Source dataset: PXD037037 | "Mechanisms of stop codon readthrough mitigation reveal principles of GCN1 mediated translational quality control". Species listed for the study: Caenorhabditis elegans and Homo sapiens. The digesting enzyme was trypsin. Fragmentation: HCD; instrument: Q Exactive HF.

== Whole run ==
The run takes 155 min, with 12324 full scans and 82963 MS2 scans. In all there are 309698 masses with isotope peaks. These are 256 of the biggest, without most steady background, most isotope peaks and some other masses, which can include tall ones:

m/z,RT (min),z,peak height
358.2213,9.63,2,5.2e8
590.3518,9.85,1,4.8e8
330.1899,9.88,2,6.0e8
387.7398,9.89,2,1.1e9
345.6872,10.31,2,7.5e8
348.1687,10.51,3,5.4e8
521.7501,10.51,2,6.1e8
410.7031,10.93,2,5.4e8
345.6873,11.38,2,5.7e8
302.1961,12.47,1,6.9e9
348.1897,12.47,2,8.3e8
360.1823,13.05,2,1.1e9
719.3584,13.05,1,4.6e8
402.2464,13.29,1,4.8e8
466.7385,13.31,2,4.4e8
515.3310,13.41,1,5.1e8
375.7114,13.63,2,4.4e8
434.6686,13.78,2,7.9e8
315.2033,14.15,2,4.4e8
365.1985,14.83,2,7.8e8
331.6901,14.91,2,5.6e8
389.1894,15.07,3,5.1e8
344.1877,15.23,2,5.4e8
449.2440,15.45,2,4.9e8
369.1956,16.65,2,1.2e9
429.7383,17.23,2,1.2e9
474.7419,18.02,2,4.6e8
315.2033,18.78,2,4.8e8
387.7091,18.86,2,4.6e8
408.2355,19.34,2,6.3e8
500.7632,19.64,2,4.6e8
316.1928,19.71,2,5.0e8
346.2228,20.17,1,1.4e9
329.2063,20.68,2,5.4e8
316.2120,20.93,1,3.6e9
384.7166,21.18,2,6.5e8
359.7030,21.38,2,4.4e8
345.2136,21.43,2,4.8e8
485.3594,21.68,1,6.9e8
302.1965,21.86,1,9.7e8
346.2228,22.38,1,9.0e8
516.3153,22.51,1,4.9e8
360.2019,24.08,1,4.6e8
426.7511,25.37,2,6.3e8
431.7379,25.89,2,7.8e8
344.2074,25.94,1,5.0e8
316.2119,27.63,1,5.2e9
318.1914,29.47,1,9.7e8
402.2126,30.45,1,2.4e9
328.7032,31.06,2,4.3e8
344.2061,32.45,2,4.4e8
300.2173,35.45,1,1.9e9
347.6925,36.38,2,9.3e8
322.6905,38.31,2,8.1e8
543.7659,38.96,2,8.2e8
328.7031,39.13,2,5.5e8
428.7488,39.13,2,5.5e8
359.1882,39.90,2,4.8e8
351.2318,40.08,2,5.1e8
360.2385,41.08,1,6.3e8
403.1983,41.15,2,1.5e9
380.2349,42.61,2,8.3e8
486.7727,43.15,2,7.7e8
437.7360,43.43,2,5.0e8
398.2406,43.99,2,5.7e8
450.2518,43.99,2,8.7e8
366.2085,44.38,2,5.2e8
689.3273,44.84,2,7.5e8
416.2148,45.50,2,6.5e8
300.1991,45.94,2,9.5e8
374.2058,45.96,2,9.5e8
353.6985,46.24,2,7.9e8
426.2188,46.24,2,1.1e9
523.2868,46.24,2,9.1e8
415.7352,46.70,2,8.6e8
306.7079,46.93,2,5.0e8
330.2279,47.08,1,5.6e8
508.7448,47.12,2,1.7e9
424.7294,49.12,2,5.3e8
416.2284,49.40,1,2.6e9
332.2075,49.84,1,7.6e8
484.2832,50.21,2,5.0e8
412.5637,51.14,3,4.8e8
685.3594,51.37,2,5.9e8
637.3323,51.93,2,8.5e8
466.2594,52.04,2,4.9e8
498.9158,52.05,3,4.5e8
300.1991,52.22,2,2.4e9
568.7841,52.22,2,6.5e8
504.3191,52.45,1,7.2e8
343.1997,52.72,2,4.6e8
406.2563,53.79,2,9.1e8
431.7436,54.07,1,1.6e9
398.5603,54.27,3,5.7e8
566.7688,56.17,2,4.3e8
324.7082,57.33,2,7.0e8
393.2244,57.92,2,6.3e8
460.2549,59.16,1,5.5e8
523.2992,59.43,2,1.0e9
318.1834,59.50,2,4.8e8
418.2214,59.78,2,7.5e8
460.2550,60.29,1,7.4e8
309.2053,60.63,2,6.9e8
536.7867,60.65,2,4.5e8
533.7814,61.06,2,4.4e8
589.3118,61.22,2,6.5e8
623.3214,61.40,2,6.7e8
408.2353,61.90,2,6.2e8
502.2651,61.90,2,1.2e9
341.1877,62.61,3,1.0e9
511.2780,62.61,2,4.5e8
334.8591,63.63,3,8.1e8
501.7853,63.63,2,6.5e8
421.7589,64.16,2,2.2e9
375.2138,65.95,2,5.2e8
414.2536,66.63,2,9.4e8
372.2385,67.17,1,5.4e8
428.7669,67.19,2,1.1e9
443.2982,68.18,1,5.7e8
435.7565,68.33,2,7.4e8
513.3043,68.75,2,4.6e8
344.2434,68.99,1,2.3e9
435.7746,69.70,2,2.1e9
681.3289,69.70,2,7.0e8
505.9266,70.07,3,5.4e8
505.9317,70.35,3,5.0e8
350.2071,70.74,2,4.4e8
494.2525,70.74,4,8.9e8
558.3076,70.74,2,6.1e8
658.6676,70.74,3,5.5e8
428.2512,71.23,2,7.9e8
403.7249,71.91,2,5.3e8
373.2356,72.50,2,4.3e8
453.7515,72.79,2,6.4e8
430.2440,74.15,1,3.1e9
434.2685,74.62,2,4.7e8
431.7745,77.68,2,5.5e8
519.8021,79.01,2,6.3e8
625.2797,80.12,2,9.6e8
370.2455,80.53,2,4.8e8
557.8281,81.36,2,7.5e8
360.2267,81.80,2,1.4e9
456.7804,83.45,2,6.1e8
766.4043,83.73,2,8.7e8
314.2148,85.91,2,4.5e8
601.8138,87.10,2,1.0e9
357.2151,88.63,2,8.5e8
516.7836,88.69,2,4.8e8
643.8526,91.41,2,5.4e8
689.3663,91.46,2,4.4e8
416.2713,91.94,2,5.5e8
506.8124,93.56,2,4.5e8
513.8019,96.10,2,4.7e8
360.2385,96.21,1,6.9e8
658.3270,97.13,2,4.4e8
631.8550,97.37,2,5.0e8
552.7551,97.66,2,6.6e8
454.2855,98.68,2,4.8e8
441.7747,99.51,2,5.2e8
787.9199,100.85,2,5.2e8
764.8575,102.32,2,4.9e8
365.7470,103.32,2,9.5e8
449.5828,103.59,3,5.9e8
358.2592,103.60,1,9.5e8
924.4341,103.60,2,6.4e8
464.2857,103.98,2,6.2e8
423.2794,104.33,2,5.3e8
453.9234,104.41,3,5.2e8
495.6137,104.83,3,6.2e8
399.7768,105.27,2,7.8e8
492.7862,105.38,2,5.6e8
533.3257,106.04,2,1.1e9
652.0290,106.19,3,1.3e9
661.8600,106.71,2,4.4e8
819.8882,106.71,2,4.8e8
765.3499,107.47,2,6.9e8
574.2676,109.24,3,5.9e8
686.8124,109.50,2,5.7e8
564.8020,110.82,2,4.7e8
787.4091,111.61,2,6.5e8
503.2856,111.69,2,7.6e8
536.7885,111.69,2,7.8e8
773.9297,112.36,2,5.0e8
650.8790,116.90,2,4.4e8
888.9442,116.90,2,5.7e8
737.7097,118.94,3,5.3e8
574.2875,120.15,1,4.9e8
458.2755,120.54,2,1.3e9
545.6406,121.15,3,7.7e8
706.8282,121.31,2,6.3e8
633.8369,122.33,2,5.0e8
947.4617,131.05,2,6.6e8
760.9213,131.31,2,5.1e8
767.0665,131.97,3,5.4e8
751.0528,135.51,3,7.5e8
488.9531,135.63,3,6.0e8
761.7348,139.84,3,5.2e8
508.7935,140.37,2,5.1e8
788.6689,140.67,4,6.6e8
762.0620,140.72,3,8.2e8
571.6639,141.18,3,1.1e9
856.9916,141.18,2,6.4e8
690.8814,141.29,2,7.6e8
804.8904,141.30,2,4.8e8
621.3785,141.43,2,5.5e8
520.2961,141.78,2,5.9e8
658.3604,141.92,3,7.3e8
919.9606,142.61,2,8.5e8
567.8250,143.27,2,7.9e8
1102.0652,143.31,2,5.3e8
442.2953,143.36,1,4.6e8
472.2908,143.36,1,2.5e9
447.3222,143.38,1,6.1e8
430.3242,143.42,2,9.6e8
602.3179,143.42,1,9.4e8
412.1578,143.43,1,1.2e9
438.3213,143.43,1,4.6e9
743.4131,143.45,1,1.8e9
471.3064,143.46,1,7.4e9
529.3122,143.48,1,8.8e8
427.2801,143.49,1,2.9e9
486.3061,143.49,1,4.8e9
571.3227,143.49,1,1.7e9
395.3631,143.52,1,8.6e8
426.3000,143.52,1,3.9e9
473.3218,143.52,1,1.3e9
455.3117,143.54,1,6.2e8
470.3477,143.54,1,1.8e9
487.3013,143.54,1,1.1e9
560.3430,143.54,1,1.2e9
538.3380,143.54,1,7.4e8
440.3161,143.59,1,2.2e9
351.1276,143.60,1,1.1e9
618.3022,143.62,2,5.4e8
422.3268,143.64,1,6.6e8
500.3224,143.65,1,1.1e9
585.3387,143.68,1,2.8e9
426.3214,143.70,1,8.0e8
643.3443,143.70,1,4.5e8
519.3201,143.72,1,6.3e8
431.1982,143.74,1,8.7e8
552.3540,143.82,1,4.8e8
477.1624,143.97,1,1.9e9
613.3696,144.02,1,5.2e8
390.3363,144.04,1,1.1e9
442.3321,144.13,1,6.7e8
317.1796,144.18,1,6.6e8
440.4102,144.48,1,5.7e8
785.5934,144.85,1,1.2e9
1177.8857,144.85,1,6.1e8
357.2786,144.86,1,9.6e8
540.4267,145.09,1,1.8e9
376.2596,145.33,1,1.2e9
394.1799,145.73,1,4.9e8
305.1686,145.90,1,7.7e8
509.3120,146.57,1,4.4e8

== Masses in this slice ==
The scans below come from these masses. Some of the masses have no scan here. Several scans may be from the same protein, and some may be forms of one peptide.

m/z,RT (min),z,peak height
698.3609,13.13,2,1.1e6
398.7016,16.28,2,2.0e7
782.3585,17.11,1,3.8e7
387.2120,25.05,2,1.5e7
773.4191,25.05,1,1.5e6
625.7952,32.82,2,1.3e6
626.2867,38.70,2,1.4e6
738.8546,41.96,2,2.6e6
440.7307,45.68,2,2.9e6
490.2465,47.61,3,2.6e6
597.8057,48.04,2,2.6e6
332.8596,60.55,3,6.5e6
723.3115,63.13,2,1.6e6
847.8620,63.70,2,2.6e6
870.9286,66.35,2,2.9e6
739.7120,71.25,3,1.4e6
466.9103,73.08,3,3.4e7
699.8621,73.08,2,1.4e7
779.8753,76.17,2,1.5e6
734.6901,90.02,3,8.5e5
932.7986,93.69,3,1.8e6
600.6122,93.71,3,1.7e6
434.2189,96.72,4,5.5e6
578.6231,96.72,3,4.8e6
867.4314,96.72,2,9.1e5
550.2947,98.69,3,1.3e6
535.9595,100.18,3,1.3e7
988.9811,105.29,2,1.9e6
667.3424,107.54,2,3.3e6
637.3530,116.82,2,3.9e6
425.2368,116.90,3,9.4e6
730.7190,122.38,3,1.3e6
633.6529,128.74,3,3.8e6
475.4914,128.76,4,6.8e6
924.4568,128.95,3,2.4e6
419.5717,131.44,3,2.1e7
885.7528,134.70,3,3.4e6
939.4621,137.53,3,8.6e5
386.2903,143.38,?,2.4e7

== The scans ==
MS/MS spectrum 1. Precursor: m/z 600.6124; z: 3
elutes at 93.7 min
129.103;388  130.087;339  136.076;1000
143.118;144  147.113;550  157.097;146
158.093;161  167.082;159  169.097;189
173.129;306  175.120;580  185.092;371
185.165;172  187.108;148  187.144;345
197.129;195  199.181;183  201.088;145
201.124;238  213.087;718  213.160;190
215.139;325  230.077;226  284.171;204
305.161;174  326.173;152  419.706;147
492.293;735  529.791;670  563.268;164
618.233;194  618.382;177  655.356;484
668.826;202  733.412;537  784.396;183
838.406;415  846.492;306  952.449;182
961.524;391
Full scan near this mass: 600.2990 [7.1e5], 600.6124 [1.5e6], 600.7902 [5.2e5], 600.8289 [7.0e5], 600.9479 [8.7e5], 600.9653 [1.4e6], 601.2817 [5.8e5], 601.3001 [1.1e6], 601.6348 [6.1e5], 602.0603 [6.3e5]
Rank 1: FAM[Oxidation]HDVNANEYGIFR [highly likely]
From: FERM domain-containing protein (tln-1, G5EGK1)
Labelled peaks: 136.076 imm Y; 158.093 y1-NH3; 175.120 y1; 305.161 y2-NH3; 492.293 y4; 618.233 b5; 655.356 y5; 784.396 y6; 952.449 y8-NH3

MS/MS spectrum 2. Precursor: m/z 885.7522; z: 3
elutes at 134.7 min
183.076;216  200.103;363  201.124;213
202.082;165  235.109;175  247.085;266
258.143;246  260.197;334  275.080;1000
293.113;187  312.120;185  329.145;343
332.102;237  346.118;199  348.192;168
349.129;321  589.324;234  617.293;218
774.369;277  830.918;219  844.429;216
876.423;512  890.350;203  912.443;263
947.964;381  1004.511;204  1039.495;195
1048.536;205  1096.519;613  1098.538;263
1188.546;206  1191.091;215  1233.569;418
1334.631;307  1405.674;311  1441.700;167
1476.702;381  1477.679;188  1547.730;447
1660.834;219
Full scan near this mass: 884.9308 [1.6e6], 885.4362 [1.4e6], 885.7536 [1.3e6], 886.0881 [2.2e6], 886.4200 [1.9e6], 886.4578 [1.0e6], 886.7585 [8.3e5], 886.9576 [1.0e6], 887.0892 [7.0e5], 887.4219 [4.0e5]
Rank 1: NC[Carbamidomethyl]GQTSLAYLAAATHGYSAEAEELK [almost certain]
From: Coatomer subunit alpha (copa-1, Q9N4H7)
Labelled peaks: 201.124 internal-SL; 235.109 internal-AY; 247.085 a2; 260.197 y2; 275.080 b2; 332.102 b3; 346.118 internal-C[Carbamidomethyl]GQ; 348.192 internal-LAY; 589.324 y5; 617.293 y11(2+); 774.369 y15(2+); 830.918 y16(2+); 876.423 y8; 912.443 y17(2+); 947.964 y18(2+); 1004.511 y19(2+); 1039.495 y9; 1096.519 y10; 1098.538 y21(2+); 1191.091 y23(2+); 1233.569 y11; 1334.631 y12; 1405.674 y13; 1476.702 y14; 1547.730 y15; 1660.834 y16

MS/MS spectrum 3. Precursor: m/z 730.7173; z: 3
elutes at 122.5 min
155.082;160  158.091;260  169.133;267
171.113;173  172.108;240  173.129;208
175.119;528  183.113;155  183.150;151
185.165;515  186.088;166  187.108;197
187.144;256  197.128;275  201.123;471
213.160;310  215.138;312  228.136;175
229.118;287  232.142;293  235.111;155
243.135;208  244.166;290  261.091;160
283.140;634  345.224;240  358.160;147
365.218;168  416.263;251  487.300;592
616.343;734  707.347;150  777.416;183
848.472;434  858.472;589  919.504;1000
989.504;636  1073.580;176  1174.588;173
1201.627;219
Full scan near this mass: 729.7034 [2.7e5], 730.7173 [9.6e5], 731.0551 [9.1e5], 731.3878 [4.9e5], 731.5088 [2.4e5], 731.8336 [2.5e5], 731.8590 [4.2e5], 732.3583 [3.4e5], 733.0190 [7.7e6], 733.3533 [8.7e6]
Rank 1: LVNAIHEAAPGQMELEAAIGR [almost certain]
From: FERM domain-containing protein (tln-1, G5EGK1)
Labelled peaks: 155.082 internal-PG; 158.091 y1-NH3; 171.113 internal-IG; 175.119 y1; 185.165 a2; 186.088 internal-NA; 213.160 b2; 215.138 internal-EL-CO; 232.142 y2; 243.135 internal-EL; 261.091 internal-ME; 283.140 internal-PGQ; 345.224 y3; 365.218 y7(2+); 416.263 y4; 487.300 y5; 616.343 y6; 777.416 b7; 848.472 b8; 858.472 y8; 919.504 b9; 989.504 y9; 1073.580 b11; 1174.588 y11; 1201.627 b12

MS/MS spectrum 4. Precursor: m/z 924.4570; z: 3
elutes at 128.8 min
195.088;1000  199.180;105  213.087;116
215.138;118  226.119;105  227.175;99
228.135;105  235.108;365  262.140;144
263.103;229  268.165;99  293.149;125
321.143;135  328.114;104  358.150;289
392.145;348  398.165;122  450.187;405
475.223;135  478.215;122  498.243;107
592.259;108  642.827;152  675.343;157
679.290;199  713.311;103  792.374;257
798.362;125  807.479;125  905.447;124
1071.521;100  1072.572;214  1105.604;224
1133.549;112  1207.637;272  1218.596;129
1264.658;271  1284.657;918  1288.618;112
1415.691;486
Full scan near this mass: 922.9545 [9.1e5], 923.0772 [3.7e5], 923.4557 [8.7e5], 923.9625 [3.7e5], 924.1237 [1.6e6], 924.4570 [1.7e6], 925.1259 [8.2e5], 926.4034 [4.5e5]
Rank 1: GHYNNVSSVIFHPNADLILSNSEDK via the M+1 peak [almost certain]
From: Coatomer subunit alpha (copa-1, Q9N4H7)
Labelled peaks: 195.088 b2; 262.140 y2; 358.150 b3; 398.165 internal-PNAD; 478.215 y4; 592.259 y5; 679.290 y6; 792.374 y7; 905.447 y8; 1071.521 b10; 1218.596 b11; 1288.618 y23(2+); 1415.691 y13

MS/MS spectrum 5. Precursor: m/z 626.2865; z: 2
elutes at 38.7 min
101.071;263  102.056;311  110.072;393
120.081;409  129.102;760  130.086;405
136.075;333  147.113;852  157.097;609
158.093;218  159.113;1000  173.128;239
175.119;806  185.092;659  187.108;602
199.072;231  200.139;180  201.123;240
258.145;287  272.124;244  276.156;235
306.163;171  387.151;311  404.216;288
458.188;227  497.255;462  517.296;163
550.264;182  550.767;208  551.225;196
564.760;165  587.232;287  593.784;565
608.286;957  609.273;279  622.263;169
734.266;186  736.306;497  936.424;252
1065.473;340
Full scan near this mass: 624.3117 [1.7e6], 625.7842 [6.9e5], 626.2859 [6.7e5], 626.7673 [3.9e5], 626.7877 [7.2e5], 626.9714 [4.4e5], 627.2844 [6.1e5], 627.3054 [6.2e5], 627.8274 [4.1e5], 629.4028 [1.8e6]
Rank 1: SVESINASC[Carbamidomethyl]Q[Deamidated]R [almost certain]
From: FERM domain-containing protein (tln-1, G5EGK1)
Labelled peaks: 102.056 imm E; 158.093 y1-NH3; 159.113 a2; 175.119 y1; 187.108 b2; 551.225 y4; 622.263 y5; 736.306 y6; 936.424 y8; 1065.473 y9

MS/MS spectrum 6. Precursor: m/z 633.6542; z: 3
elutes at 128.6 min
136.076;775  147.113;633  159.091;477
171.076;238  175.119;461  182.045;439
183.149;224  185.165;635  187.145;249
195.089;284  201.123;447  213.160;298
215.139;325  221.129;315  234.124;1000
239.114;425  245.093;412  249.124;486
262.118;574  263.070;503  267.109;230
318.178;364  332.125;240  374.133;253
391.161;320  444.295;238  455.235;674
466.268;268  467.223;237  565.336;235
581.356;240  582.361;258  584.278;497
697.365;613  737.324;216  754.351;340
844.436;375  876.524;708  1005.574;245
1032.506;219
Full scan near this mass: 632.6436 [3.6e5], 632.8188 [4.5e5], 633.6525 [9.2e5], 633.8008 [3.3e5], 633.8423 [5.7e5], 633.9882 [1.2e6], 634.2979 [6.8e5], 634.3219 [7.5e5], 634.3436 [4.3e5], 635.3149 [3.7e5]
Rank 1: WTHTIDLSTFLEHGNK [almost certain]
From: Ig-like domain-containing protein (wrk-1, Q5WRR1)
Labelled peaks: 147.113 y1; 159.091 imm W; 318.178 y3; 455.235 y4; 467.223 internal-HTID; 584.278 y5; 697.365 y6; 754.351 b6; 844.436 y7; 1032.506 y9
Likely also present: NFEPLTVTAFK (2+), giving 262.118 b2; 391.161 b3; 466.268 y4; 565.336 y5; 876.524 y8

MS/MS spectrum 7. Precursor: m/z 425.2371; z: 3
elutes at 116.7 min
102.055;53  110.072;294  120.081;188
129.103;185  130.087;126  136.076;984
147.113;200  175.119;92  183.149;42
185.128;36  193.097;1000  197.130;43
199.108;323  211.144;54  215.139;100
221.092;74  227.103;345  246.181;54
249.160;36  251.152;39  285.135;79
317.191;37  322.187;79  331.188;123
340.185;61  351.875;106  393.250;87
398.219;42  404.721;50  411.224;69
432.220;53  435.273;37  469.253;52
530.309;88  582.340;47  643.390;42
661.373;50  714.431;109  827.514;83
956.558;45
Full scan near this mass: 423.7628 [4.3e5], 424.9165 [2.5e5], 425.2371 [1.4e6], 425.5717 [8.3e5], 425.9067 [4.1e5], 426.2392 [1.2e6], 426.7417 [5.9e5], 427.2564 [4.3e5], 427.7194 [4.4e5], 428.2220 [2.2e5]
Rank 1: GYPEIALHFVK [almost certain]
From: Coatomer subunit alpha (copa-1, Q9N4H7)
Labelled peaks: 102.055 imm E; 110.072 imm H; 120.081 imm F; 129.103 y1-H2O; 130.087 y1-NH3; 136.076 imm Y; 147.113 y1; 185.128 internal-IA; 193.097 a2; 197.130 y3(2+); 199.108 internal-PE-CO; 221.092 b2; 227.103 internal-PE; 246.181 y2; 251.152 internal-LH; 285.135 internal-HF; 322.187 internal-ALH; 340.185 internal-PEI; 351.875 y9(3+); 393.250 y3; 398.219 internal-LHF; 411.224 internal-PEIA; 432.220 b8-H2O(2+); 435.273 internal-IALH; 469.253 internal-ALHF; 530.309 y4; 643.390 y5; 714.431 y6; 827.514 y7; 956.558 y8

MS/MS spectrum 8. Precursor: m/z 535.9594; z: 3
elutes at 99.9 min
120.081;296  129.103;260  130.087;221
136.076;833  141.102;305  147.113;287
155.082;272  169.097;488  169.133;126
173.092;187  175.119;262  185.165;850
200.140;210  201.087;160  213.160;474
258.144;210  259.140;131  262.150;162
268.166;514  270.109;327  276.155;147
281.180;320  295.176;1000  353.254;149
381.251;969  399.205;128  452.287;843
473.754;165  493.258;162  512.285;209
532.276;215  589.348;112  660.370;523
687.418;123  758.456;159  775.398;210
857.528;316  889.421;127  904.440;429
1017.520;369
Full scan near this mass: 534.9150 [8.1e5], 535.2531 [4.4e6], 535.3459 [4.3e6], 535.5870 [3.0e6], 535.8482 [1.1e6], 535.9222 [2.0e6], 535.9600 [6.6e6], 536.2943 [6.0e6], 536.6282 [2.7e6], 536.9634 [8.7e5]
Rank 1: VGNRYQADITDLLK [less likely]
From: Metastasis-associated protein MTA1 (MTA1, Q13330, Homo sapiens), if the peptide is right
Labelled peaks: 129.103 a2; 130.087 y1-NH3; 136.076 imm Y; 147.113 y1; 295.176 y5(2+); 589.348 y5; 904.440 b8; 1017.520 b9

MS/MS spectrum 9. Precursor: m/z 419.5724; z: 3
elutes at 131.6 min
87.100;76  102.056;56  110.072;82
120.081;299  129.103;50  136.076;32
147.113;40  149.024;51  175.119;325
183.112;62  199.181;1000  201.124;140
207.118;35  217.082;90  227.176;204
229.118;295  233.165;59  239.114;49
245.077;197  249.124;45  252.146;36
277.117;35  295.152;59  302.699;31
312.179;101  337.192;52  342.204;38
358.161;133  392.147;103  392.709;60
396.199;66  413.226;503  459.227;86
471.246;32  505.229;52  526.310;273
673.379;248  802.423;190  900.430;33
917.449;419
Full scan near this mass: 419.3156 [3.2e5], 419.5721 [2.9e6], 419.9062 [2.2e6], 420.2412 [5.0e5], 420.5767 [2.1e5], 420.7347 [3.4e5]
Rank 1: LLIDEFITHR [almost certain]
From: Alcohol dehydrogenase class-3 (adh-5, Q17335)
Labelled peaks: 102.056 imm E; 110.072 imm H; 120.081 imm F; 175.119 y1; 199.181 a2; 201.124 internal-ID-CO; 207.118 y3(2+); 217.082 internal-DE-CO; 227.176 b2; 229.118 internal-ID; 239.114 internal-TH; 245.077 internal-DE; 249.124 internal-EF-CO; 277.117 internal-EF; 295.152 y2-NH3; 312.179 y2; 337.192 y5(2+); 342.204 internal-LID; 358.161 internal-IDE; 392.147 internal-DEF; 392.709 y6-H2O(2+); 396.199 y3-NH3; 413.226 y3; 459.227 y7(2+); 471.246 internal-LIDE; 505.229 internal-IDEF; 526.310 y4; 673.379 y5; 802.423 y6; 900.430 y7-NH3; 917.449 y7

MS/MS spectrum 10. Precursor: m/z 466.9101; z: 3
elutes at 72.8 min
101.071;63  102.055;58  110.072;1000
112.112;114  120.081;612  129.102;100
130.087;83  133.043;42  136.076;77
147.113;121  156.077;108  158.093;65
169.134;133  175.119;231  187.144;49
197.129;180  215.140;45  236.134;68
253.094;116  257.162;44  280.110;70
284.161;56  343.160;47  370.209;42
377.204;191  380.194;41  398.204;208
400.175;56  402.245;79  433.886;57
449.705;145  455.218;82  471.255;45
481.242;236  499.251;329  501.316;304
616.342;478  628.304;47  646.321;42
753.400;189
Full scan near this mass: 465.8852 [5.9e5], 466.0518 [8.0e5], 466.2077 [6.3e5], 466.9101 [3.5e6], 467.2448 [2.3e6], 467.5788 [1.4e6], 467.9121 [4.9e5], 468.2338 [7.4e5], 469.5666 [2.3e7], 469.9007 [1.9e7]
Rank 1: QQLEFEAQHIR [highly likely]
From: Adenomatous polyposis coli protein 2 (APC2, O95996, Homo sapiens)
Labelled peaks: 101.071 a1; 102.055 imm E; 110.072 imm H; 120.081 imm F; 158.093 y1-NH3; 175.119 y1; 370.209 b3; 377.204 y6(2+); 471.255 a4; 481.242 b4-H2O; 499.251 b4; 628.304 b5-H2O; 646.321 b5; 753.400 y6

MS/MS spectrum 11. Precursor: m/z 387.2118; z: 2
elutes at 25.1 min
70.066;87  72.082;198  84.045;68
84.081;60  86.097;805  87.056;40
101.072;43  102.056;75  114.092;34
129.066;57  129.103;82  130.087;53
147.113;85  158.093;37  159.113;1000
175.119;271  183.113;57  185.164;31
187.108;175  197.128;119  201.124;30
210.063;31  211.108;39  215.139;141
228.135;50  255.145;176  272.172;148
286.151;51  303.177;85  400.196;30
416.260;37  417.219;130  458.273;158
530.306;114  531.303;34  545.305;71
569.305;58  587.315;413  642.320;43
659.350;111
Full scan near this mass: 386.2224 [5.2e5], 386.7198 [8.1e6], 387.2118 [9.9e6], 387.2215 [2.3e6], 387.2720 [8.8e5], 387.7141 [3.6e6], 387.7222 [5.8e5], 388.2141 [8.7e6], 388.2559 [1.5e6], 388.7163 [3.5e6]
Rank 1: SVESVPR [highly likely]
From: Alcohol dehydrogenase class-3 (adh-5, Q17335)
Labelled peaks: 70.066 imm P; 72.082 imm V; 84.045 imm E-H2O; 102.056 imm E; 158.093 y1-NH3; 159.113 a2; 175.119 y1; 187.108 b2; 197.128 internal-VP; 255.145 y2-NH3; 272.172 y2; 458.273 y4; 569.305 y5-H2O; 587.315 y5

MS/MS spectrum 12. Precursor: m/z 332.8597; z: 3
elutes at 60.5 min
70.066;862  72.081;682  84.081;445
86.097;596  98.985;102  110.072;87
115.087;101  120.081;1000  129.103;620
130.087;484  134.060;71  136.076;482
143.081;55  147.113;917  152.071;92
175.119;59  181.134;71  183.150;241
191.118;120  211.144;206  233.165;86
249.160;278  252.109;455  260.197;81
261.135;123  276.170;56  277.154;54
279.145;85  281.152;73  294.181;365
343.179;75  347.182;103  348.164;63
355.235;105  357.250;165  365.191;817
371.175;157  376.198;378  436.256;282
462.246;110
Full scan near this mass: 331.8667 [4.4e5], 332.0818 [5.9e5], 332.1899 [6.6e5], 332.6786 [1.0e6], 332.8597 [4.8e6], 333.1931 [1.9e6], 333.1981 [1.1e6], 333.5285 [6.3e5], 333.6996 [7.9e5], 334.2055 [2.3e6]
Rank 1: NHLPVAAFK [almost certain]
From: Coatomer subunit alpha (copa-1, Q9N4H7)
Labelled peaks: 70.066 imm P; 72.081 imm V; 84.081 imm K-NH3; 86.097 imm L/I; 110.072 imm H; 115.087 internal-AA-CO; 120.081 imm F; 129.103 y1-H2O; 130.087 y1-NH3; 143.081 internal-AA; 147.113 y1; 183.150 internal-LP-CO; 211.144 internal-LP; 249.160 y7(3+); 252.109 b2; 276.170 y2-H2O; 277.154 y2-NH3; 294.181 y2; 347.182 b3-H2O; 348.164 b3-NH3; 365.191 b3; 436.256 y4; 462.246 b4

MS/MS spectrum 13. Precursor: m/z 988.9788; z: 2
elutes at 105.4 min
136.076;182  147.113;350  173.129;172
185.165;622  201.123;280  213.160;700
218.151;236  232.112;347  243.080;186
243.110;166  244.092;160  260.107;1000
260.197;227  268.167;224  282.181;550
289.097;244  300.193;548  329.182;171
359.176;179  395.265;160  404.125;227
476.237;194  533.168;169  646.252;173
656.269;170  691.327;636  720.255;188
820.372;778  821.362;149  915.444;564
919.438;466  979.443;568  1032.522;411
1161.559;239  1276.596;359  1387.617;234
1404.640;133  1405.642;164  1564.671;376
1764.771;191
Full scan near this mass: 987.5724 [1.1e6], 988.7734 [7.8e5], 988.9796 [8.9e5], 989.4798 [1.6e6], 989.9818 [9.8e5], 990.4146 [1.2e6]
Rank 1: VLSLC[Carbamidomethyl]QDELVESQEEAK [almost certain]
From: Rho-associated protein kinase let-502 (let-502, P92199)
Labelled peaks: 147.113 y1; 185.165 a2; 201.123 y2-NH3; 213.160 b2; 218.151 y2; 244.092 internal-QD; 282.181 b3-H2O; 289.097 internal-C[Carbamidomethyl]Q; 300.193 b3; 329.182 y3-H2O; 395.265 b4-H2O; 404.125 internal-C[Carbamidomethyl]QD; 476.237 y4; 533.168 internal-C[Carbamidomethyl]QDE; 691.327 y6; 820.372 y7; 919.438 y8; 1032.522 y9; 1161.559 y10; 1276.596 y11; 1387.617 y12-NH3; 1404.640 y12; 1405.642 y12+i; 1564.671 y13

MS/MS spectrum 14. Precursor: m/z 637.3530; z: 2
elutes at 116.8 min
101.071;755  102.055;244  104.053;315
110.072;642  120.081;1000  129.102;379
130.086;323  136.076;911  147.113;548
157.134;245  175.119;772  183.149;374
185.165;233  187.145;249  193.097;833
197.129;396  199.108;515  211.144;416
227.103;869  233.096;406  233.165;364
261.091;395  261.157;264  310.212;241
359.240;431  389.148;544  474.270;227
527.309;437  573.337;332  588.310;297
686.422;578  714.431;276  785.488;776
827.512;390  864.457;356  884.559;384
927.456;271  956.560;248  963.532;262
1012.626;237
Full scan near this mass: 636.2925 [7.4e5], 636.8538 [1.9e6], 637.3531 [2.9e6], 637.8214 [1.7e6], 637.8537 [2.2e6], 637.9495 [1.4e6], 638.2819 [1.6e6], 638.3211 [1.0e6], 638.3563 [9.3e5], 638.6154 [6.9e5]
The same neutral mass as scan 7, in a different charge state and at about the same time. The peaks in common include scan 7's y1, y6, y7 and y8.
Rank 1: GYPEIALHFVK [almost certain]
From: Coatomer subunit alpha (copa-1, Q9N4H7)
Labelled peaks: 102.055 imm E; 110.072 imm H; 120.081 imm F; 129.102 y1-H2O; 130.086 y1-NH3; 136.076 imm Y; 147.113 y1; 193.097 a2; 527.309 y9(2+); 714.431 y6; 827.512 y7; 956.560 y8
Likely also present: VPIVYIGVGAER (2+), giving 175.119 y1; 197.129 b2; 310.212 b3; 588.310 y6; 864.457 y8; 963.532 y9

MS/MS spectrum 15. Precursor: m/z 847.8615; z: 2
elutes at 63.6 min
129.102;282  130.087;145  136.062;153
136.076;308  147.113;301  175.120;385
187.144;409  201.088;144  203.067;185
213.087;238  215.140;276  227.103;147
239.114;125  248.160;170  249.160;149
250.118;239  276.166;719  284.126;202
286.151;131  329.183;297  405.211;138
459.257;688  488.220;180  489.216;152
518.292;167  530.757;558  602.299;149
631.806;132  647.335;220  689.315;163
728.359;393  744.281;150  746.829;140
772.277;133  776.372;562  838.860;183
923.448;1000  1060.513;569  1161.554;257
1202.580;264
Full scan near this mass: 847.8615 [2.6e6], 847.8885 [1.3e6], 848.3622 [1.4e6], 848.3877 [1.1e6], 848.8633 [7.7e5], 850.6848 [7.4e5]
Rank 1: SDDDTTHFEEIETR [almost certain]
From: Rho-associated protein kinase let-502 (let-502, P92199)
Labelled peaks: 175.120 y1; 203.067 b2; 239.114 internal-TH; 276.166 y2; 405.211 y3; 518.292 y4; 530.757 y8(2+); 631.806 y10(2+); 647.335 y5; 689.315 y11(2+); 744.281 a7; 746.829 y12(2+); 772.277 b7; 776.372 y6; 838.860 prec-H2O(2+); 923.448 y7; 1060.513 y8; 1161.554 y9

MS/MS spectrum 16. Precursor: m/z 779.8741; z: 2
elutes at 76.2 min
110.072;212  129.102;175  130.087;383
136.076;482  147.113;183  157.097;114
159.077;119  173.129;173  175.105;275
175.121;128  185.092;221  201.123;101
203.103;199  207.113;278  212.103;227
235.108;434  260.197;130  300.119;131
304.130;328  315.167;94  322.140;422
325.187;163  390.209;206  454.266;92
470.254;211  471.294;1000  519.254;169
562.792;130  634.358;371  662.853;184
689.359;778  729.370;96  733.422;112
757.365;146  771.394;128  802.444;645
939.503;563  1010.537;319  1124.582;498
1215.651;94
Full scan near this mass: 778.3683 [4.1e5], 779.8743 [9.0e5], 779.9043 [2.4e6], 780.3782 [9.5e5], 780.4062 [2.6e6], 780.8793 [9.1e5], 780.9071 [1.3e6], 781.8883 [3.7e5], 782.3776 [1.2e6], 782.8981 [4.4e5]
Rank 1: TTDSSGNYVYPNLK [almost certain]
From: Matrix metalloproteinase-C (zmp-3, G5EBU3)
Labelled peaks: 129.102 y1-H2O; 130.087 y1-NH3; 136.076 imm Y; 147.113 y1; 175.105 a2; 185.092 b2-H2O; 203.103 b2; 260.197 y2; 300.119 b3-H2O; 325.187 internal-PNL; 454.266 y4-NH3; 471.294 y4; 634.358 y5; 733.422 y6; 1010.537 y8
Likely also present: YASINAHLGIEQSR (2+), giving 175.121 y1; 235.108 b2; 322.140 b3; 390.209 y3; 519.254 y4; 689.359 y6; 757.365 b7; 802.444 y7; 939.503 y8; 1124.582 y10

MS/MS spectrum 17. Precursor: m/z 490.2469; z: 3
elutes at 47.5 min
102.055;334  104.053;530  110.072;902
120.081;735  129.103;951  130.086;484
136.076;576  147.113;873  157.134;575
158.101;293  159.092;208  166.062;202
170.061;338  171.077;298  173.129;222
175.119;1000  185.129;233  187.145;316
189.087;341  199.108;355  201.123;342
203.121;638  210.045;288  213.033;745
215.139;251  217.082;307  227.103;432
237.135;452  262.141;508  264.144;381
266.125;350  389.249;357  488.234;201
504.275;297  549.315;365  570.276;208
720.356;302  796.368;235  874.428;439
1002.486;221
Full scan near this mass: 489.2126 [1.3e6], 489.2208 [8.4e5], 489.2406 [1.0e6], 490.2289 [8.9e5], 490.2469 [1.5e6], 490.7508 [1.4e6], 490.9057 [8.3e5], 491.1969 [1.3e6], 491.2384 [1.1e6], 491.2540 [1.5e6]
Rank 1: MVVHQGPSEDLTR [almost certain]
From: FERM domain-containing protein (tln-1, G5EGK1)
Labelled peaks: 102.055 imm E; 104.053 imm M; 110.072 imm H; 175.119 y1; 203.121 a2; 389.249 y3; 504.275 y4; 570.276 y10(2+); 720.356 y6; 874.428 y8; 1002.486 y9

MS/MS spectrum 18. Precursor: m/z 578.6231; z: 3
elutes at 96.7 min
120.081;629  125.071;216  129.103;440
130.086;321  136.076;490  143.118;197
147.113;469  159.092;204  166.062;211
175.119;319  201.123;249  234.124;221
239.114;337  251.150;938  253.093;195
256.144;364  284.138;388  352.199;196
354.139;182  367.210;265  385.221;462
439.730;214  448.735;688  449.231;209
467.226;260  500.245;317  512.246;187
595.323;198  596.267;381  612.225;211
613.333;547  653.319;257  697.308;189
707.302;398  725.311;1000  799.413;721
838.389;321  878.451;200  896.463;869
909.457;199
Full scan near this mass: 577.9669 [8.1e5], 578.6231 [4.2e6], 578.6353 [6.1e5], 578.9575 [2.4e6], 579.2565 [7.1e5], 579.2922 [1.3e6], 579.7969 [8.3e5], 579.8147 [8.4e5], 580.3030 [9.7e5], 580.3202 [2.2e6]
Rank 1: LHTDEELPWLDHTK [almost certain]
From: FERM domain-containing protein (tln-1, G5EGK1)
Labelled peaks: 129.103 y1-H2O; 130.086 y1-NH3; 147.113 y1; 159.092 imm W; 239.114 internal-HT; 251.150 b2; 253.093 internal-DH; 256.144 internal-PW-CO; 284.138 internal-PW; 352.199 b3; 354.139 internal-HTD; 367.210 y3-H2O; 385.221 y3; 439.730 y7-H2O(2+); 448.735 y7(2+); 467.226 b4; 500.245 y4; 595.323 y5-H2O; 596.267 b5; 613.333 y5; 707.302 b6-H2O; 725.311 b6; 799.413 y6; 838.389 b7; 878.451 y7-H2O; 896.463 y7

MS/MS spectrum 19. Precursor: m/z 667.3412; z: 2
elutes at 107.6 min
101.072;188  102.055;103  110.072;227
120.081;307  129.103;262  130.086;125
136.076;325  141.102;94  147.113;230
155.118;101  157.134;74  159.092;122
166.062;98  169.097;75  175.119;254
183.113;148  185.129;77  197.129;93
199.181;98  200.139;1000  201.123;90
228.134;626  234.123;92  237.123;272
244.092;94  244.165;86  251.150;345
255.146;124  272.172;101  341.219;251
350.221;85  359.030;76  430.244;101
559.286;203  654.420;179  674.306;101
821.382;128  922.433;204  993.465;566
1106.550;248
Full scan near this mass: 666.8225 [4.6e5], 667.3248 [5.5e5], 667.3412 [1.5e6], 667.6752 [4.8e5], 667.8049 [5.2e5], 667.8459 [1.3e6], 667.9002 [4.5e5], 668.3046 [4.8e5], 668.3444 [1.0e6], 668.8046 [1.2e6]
Rank 1: NLIATFDESAPR [almost certain]
From: Glutaminyl-peptide cyclotransferase (CELE_H27A22.1, G5EBT9)
Labelled peaks: 102.055 imm E; 120.081 imm F; 141.102 internal-AP-CO; 157.134 internal-IA-CO; 169.097 internal-AP; 175.119 y1; 185.129 internal-IA; 200.139 a2; 228.134 b2; 255.146 y2-NH3; 272.172 y2; 341.219 b3; 430.244 y4; 559.286 y5; 674.306 y6; 821.382 y7; 922.433 y8; 993.465 y9; 1106.550 y10

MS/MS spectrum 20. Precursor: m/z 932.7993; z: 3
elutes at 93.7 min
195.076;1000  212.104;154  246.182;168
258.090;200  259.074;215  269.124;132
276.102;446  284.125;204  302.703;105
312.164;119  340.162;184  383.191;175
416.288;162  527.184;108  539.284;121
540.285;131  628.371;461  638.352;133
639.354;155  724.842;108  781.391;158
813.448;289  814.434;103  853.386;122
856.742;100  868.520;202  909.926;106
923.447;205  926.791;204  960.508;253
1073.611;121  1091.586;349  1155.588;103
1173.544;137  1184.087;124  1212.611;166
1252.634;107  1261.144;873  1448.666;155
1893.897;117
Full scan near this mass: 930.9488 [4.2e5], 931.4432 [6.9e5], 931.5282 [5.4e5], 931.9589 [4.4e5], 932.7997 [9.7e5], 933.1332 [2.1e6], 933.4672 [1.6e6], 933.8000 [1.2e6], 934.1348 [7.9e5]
Rank 1: QM[Oxidation]PGGGAPSRPTGGQQAELFGQPDAVVK [highly likely]
From: Coatomer subunit alpha (copa-1, Q9N4H7)
Labelled peaks: 212.104 b2-CH4SO; 246.182 y2; 258.090 b2-H2O; 259.074 b2-NH3; 269.124 internal-PGGG; 276.102 b2; 284.125 internal-PDA; 340.162 internal-PGGGA; 383.191 internal-PDAV; 416.288 y4; 527.184 b6-NH3; 628.371 y6; 813.448 y8; 853.386 b18-H2O(2+); 909.926 b19-H2O(2+); 926.791 prec-H2O(3+); 960.508 y9; 1073.611 y10; 1091.586 y21(2+); 1155.588 y23(2+); 1184.087 y24(2+); 1212.611 y25(2+); 1252.634 y26-NH3(2+); 1261.144 y26(2+)

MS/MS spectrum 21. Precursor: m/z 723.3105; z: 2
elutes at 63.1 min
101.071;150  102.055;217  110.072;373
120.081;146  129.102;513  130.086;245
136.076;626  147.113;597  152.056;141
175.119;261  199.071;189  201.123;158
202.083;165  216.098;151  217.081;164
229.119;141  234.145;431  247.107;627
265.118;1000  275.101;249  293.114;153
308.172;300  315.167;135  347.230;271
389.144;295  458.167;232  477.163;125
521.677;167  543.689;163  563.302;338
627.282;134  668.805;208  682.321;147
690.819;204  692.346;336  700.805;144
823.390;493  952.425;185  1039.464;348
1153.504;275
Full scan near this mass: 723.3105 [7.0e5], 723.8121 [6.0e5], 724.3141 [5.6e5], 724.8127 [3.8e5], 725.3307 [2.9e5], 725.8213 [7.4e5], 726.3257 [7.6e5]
Rank 1: EYNSEMESELSK [almost certain]
From: Rho-associated protein kinase let-502 (let-502, P92199)
Labelled peaks: 102.055 a1; 129.102 y1-H2O; 130.086 y1-NH3; 136.076 imm Y; 147.113 y1; 199.071 internal-SE-H2O; 201.123 internal-LS; 202.083 internal-NS; 217.081 internal-SE; 234.145 y2; 265.118 a2; 275.101 b2-H2O; 293.114 b2; 347.230 y3; 389.144 b3-H2O; 477.163 b4-NH3; 563.302 y5; 692.346 y6; 823.390 y7; 952.425 y8; 1039.464 y9; 1153.504 y10

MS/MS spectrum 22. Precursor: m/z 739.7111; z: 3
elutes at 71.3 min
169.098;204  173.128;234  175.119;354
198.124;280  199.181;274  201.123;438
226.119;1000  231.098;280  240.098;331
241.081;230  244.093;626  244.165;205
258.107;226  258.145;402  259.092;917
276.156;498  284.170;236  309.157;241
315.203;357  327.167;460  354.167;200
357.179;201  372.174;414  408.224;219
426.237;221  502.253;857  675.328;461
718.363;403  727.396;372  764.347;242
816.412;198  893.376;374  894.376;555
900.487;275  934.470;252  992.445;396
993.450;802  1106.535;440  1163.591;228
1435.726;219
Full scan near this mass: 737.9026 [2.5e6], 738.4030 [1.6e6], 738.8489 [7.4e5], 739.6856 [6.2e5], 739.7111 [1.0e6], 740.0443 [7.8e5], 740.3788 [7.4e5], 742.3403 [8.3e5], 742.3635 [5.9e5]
Rank 1: PQTVVEQPLTNGHASGVPEEK [highly likely]
From: Rho-associated protein kinase let-502 (let-502, P92199)
Labelled peaks: 173.128 internal-TV-CO; 198.124 a2; 201.123 internal-TV; 226.119 b2; 231.098 internal-EE-CO; 240.098 internal-EQ-H2O; 241.081 internal-EE-H2O; 258.107 internal-EQ; 258.145 y2-H2O; 259.092 internal-EE; 276.156 y2; 309.157 b3-H2O; 327.167 b3; 357.179 internal-VEQ; 408.224 b4-H2O; 426.237 b4; 502.253 y4; 718.363 y14(2+); 816.412 y8; 1106.535 y11-H2O; 1435.726 y14

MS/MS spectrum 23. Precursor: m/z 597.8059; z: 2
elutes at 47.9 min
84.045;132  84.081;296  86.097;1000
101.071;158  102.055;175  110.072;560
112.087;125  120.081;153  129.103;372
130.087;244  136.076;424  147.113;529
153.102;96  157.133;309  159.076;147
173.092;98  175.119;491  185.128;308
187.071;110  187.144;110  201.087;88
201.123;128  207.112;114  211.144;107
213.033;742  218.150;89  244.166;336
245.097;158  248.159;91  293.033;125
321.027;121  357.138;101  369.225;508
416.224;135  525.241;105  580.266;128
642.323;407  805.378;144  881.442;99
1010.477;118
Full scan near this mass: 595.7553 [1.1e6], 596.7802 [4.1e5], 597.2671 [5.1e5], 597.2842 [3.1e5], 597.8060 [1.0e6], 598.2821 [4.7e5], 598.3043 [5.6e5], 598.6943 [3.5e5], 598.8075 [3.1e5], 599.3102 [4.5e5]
Rank 1: IAEGQAETFTK [highly likely]
From: Nitric oxide synthase-interacting protein homolog (R05G6.4, Q21755)
Labelled peaks: 84.045 imm E-H2O; 84.081 imm K-NH3; 86.097 imm L/I; 101.071 imm Q; 102.055 imm E; 120.081 imm F; 129.103 y1-H2O; 130.087 y1-NH3; 147.113 y1; 157.133 a2; 185.128 b2; 248.159 y2; 881.442 y8; 1010.477 y9

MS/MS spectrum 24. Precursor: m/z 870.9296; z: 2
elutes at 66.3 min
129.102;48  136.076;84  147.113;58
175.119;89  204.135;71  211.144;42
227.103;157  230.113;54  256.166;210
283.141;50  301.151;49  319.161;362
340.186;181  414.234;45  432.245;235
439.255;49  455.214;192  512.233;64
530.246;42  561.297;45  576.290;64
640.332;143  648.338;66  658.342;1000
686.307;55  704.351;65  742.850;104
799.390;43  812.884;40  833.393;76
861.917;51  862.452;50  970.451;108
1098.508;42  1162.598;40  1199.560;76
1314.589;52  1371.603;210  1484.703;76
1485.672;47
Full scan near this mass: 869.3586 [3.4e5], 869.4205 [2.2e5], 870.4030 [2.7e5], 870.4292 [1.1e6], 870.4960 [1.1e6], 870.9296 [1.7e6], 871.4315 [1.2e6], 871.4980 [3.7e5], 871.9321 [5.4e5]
Rank 1: QTAYDATQTISAANSAK [highly likely]
From: FERM domain-containing protein (tln-1, G5EGK1)
Labelled peaks: 129.102 y1-H2O; 136.076 imm Y; 147.113 y1; 230.113 b2; 283.141 b3-H2O; 301.151 b3; 561.297 y6; 648.338 y7; 861.917 prec-H2O(2+); 862.452 y9; 1162.598 y12
Likely also present: AAILGDTQHEQSWQR (2+), giving 175.119 y1; 256.166 b3; 576.290 y4; 704.351 y5; 833.393 y6; 970.451 y7; 1098.508 y8; 1199.560 y9; 1371.603 y11

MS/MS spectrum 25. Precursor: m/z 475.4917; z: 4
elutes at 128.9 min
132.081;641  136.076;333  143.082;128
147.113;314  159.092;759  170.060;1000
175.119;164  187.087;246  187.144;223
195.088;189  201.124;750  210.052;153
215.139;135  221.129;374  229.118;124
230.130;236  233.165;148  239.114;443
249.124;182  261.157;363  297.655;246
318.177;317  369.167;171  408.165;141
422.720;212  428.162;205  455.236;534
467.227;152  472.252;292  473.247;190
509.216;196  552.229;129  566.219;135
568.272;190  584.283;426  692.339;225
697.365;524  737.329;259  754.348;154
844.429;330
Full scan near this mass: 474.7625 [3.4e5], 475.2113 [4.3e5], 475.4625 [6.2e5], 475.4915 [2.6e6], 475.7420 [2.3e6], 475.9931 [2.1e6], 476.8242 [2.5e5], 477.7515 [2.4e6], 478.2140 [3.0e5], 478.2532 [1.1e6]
Same neutral mass as scan 6, in a different charge state and at about the same time. Recurring here: that scan's b6, y1, y3, y4, y5, y6 and y7.
Rank 1: WTHTIDLSTFLEHGNK [almost certain]
From: Ig-like domain-containing protein (wrk-1, Q5WRR1)
Labelled peaks: 147.113 y1; 159.092 imm W; 261.157 y2; 318.177 y3; 422.720 y7(2+); 455.236 y4; 467.227 internal-HTID; 473.247 y8(2+); 584.283 y5; 697.365 y6; 754.348 b6; 844.429 y7

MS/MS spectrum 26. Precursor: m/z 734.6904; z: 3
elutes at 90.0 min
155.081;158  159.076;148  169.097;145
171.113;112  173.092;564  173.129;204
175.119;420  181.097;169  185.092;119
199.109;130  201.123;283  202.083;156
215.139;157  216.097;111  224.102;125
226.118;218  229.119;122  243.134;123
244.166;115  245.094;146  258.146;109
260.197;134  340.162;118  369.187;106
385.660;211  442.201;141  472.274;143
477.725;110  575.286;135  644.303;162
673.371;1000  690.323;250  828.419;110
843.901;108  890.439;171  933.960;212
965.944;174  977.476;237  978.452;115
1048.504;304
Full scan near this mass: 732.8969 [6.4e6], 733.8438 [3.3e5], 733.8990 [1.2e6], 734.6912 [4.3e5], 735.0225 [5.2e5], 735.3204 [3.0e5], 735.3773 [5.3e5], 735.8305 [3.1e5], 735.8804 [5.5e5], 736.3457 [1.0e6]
Rank 1: TAVPM[Oxidation]VSDSHLASSLDQSANR [highly likely]
From: FERM domain-containing protein (tln-1, G5EGK1)
Labelled peaks: 155.081 b2-H2O; 173.092 b2; 175.119 y1; 244.166 a3; 575.286 y5; 644.303 y18(3+); 690.323 y6; 843.901 y16(2+); 890.439 y8; 965.944 y18(2+); 977.476 y9; 1048.504 y10

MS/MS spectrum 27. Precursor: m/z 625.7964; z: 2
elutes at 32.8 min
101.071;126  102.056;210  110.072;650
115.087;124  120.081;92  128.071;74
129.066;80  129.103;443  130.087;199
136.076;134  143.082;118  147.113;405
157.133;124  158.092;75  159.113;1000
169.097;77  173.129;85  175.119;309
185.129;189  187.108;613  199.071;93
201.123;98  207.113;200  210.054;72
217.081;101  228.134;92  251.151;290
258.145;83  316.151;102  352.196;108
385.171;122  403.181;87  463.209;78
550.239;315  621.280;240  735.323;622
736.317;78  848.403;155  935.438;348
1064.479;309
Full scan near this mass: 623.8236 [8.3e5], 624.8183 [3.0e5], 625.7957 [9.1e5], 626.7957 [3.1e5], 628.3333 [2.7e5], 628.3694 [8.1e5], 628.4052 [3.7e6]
Compared with scan 5, the neutral mass is about 0.98 Da lighter. Recurring here: scan 5's b2 and y1. Shifted by that mass: scan 5's y4 to 550.239, y5 to 621.280, y6 to 735.323, y8 to 935.438, y9 to 1064.479.
Rank 1: SVESINASC[Carbamidomethyl]QR [almost certain]
From: FERM domain-containing protein (tln-1, G5EGK1)
Labelled peaks: 101.071 imm Q; 102.056 imm E; 158.092 y1-NH3; 159.113 a2; 169.097 b2-H2O; 173.129 internal-SI-CO; 175.119 y1; 187.108 b2; 199.071 internal-ES-H2O; 201.123 internal-SI; 217.081 internal-ES; 228.134 internal-IN; 316.151 b3; 385.171 b4-H2O; 403.181 b4; 463.209 y3; 550.239 y4; 621.280 y5; 735.323 y6; 848.403 y7; 935.438 y8; 1064.479 y9

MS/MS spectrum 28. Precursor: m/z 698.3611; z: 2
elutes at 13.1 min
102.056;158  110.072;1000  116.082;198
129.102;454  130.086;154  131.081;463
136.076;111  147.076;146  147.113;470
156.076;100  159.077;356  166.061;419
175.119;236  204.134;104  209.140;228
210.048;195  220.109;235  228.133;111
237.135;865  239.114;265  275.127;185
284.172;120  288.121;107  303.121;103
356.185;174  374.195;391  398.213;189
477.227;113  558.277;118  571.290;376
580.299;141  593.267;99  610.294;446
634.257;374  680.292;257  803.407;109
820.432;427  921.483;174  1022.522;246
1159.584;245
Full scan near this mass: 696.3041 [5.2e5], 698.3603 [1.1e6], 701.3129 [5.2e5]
Rank 1: VHHTTPLPDNHK [almost certain]
From: Uncharacterized protein T09B9.4 (T09B9.4, Q09350)
Labelled peaks: 110.072 imm H; 129.102 y1-H2O; 130.086 y1-NH3; 147.113 y1; 209.140 a2; 237.135 b2; 239.114 internal-HT; 275.127 internal-HH; 284.172 y2; 356.185 b3-H2O; 374.195 b3; 398.213 y3; 558.277 b5-H2O; 571.290 y10-H2O(2+); 580.299 y10(2+); 593.267 y5-NH3; 610.294 y5; 803.407 y7-NH3; 820.432 y7; 921.483 y8; 1022.522 y9; 1159.584 y10

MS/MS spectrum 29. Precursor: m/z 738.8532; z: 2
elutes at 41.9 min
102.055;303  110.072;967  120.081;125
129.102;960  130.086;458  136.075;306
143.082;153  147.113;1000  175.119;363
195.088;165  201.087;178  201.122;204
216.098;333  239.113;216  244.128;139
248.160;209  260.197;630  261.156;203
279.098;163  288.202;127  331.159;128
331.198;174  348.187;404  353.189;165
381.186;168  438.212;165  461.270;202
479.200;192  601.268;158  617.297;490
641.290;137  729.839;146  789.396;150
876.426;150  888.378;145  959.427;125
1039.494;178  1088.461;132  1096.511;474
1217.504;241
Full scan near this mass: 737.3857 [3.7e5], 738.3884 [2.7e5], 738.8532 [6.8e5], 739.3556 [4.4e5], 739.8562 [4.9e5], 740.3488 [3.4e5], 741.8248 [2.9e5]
Against scan 2, this peptide measures about 1178.54 Da lighter. The peaks in common include that scan's y2, y8, y9, y10 and y11(2+).
Rank 1: AATHGYSAEAEELK [almost certain]
From: Coatomer subunit alpha (copa-1, Q9N4H7)
Labelled peaks: 102.055 imm E; 110.072 imm H; 129.102 y1-H2O; 130.086 y1-NH3; 136.075 imm Y; 143.082 b2; 147.113 y1; 195.088 internal-HG; 201.087 internal-AE; 239.113 internal-TH; 244.128 b3; 260.197 y2; 381.186 b4; 438.212 b5; 601.268 b6; 617.297 y11(2+); 729.839 prec-H2O(2+); 789.396 y7; 876.426 y8; 888.378 b9; 959.427 b10; 1039.494 y9; 1088.461 b11; 1096.511 y10; 1217.504 b12

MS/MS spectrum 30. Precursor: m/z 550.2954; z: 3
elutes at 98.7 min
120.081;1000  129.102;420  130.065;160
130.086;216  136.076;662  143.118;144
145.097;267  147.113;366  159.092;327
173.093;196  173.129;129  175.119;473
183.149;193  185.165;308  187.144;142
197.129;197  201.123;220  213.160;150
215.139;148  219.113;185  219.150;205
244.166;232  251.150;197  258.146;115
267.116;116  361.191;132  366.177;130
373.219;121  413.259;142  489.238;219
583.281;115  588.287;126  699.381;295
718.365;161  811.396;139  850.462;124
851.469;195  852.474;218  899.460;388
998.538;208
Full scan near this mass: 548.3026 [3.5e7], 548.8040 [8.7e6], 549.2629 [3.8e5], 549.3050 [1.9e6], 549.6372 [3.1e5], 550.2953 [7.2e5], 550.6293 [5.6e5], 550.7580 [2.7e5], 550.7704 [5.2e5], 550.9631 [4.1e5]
Rank 1: ATIDIHVAEPLQGER [highly likely]
From: Ig-like domain-containing protein (wrk-1, Q5WRR1)
Labelled peaks: 145.097 a2; 173.093 b2; 175.119 y1; 366.177 internal-DIH; 489.238 y4; 699.381 y6; 811.396 y7-NH3; 899.460 y8; 998.538 y9

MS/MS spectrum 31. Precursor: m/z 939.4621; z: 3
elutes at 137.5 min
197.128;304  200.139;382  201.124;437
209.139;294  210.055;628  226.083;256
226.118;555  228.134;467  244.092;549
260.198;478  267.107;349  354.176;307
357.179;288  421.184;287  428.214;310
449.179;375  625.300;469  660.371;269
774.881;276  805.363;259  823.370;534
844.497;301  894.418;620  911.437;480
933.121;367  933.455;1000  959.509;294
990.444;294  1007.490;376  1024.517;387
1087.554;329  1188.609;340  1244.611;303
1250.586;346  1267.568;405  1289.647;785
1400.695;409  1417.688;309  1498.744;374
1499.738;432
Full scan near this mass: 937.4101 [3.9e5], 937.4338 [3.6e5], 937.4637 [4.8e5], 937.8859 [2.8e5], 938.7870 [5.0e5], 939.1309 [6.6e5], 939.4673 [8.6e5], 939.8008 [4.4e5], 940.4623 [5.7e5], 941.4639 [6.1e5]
Rank 1: QAEHFNIAIQDMQTTQDALRDELK via the M+1 peak [more likely than not]; QAEHFNIAIQ[Deamidated]DMQTTQDALRDELK [less likely]
A deamidated peptide is hard to tell from a heavier isotope of the unmodified one.
From: Rho-associated protein kinase let-502 (let-502, P92199)
Labelled peaks, assuming the first: 200.139 internal-NI-CO; 228.134 internal-NI; 244.092 internal-QD; 260.198 y2; 267.107 internal-EH; 428.214 internal-AIQD; 449.179 b4-NH3; 625.300 b11-H2O(2+); 660.371 y5; 774.881 y13(2+); 805.363 b14-H2O(2+); 823.370 b7-NH3; 844.497 y7; 894.418 b8-NH3; 911.437 b8; 933.121 prec-H2O(3+); 933.455 prec-NH3(3+); 959.509 y8; 1007.490 b9-NH3; 1024.517 b9; 1087.554 y9; 1188.609 y10; 1250.586 b11-NH3; 1289.647 y11; 1400.695 y12-NH3

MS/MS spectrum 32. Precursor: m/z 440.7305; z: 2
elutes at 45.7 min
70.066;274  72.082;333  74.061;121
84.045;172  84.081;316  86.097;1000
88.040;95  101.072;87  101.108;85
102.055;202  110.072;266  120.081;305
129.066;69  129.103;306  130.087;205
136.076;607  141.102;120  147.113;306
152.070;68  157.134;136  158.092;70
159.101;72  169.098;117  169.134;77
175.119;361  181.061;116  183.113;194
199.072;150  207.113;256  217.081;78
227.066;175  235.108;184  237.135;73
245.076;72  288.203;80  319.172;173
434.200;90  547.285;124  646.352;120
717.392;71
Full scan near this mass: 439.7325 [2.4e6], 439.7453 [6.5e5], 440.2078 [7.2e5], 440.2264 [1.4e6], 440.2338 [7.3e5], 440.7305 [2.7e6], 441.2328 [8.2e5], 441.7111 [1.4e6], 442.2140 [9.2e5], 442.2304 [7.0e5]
Rank 1: YAVLDSGR [highly likely]
From: FERM domain-containing protein (tln-1, G5EGK1)
Labelled peaks: 72.082 imm V; 86.097 imm L/I; 88.040 imm D; 136.076 imm Y; 158.092 y1-NH3; 175.119 y1; 207.113 a2; 235.108 b2; 319.172 y3; 434.200 y4; 547.285 y5; 646.352 y6; 717.392 y7

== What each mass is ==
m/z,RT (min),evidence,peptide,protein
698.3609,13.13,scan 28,VHHTTPLPDNHK,T09B9.4
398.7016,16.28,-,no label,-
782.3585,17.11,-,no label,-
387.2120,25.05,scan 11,SVESVPR,adh-5
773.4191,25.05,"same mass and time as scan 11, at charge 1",SVESVPR,adh-5
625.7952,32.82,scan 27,SVESINASC[Carbamidomethyl]QR,tln-1
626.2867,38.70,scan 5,SVESINASC[Carbamidomethyl]Q[Deamidated]R,tln-1
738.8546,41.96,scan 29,AATHGYSAEAEELK,copa-1
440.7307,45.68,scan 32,YAVLDSGR,tln-1
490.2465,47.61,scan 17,MVVHQGPSEDLTR,tln-1
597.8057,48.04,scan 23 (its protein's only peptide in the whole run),IAEGQAETFTK,R05G6.4 (rests on one peptide)
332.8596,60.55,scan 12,NHLPVAAFK,copa-1
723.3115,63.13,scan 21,EYNSEMESELSK,let-502
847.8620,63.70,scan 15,SDDDTTHFEEIETR,let-502
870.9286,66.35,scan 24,QTAYDATQTISAANSAK,tln-1
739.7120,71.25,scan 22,PQTVVEQPLTNGHASGVPEEK,let-502
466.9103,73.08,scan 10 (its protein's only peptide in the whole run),QQLEFEAQHIR,APC2 (rests on one peptide)
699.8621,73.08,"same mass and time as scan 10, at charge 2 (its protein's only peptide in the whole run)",QQLEFEAQHIR,APC2 (rests on one peptide)
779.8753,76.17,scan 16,TTDSSGNYVYPNLK,zmp-3
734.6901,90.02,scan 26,TAVPM[Oxidation]VSDSHLASSLDQSANR,tln-1
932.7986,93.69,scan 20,QM[Oxidation]PGGGAPSRPTGGQQAELFGQPDAVVK,copa-1
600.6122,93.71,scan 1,FAM[Oxidation]HDVNANEYGIFR,tln-1
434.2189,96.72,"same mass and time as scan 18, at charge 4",LHTDEELPWLDHTK,tln-1
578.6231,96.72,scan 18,LHTDEELPWLDHTK,tln-1
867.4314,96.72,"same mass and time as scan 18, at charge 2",LHTDEELPWLDHTK,tln-1
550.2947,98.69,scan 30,ATIDIHVAEPLQGER,wrk-1
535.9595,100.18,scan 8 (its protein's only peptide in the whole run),VGNRYQADITDLLK (only a guess),"MTA1, if the peptide is right (rests on one peptide)"
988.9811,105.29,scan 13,VLSLC[Carbamidomethyl]QDELVESQEEAK,let-502
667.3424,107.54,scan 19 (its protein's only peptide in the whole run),NLIATFDESAPR,Glutaminyl-peptide cyclotransferase (G5EBT9) (rests on one peptide)
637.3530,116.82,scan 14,GYPEIALHFVK,copa-1
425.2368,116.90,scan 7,GYPEIALHFVK,copa-1
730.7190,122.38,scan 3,LVNAIHEAAPGQMELEAAIGR,tln-1
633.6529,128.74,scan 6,WTHTIDLSTFLEHGNK,wrk-1
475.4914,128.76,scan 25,WTHTIDLSTFLEHGNK,wrk-1
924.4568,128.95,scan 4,GHYNNVSSVIFHPNADLILSNSEDK via the M+1 peak,copa-1
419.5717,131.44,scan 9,LLIDEFITHR,adh-5
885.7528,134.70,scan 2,NC[Carbamidomethyl]GQTSLAYLAAATHGYSAEAEELK,copa-1
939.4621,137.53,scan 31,QAEHFNIAIQDMQTTQDALRDELK via the M+1 peak (uncertain),let-502
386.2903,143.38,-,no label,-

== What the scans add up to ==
- Scans 1, 3, 5, 17, 18, 24, 26, 27 and 32: 8 peptides of FERM domain-containing protein (tln-1, G5EGK1). These scans cover residues 38-52, 193-206, 844-856, 953-969, 1039-1059, 1485-1495, 1660-1680 and 2249-2256 of its 2553 residues.
- Scans 2, 4, 7, 12, 14, 20 and 29: 6 peptides of Coatomer subunit alpha (copa-1, Q9N4H7). These scans cover residues 173-200, 249-273, 637-647, 755-779 and 1003-1011 of its 1232 residues.
- Scans 6, 25 and 30: 2 peptides of Ig-like domain-containing protein (wrk-1, Q5WRR1). These scans cover residues 206-220 and 381-396 of its 452 residues.
- Scans 9 and 11: 2 peptides of Alcohol dehydrogenase class-3 (adh-5, Q17335). These scans cover residues 331-337 and 347-356 of its 384 residues.
- Scans 13, 15, 21, 22 and 31: 5 peptides of Rho-associated protein kinase let-502 (let-502, P92199). These scans cover residues 353-366, 420-440, 519-530, 710-726 and 892-915 of its 1173 residues.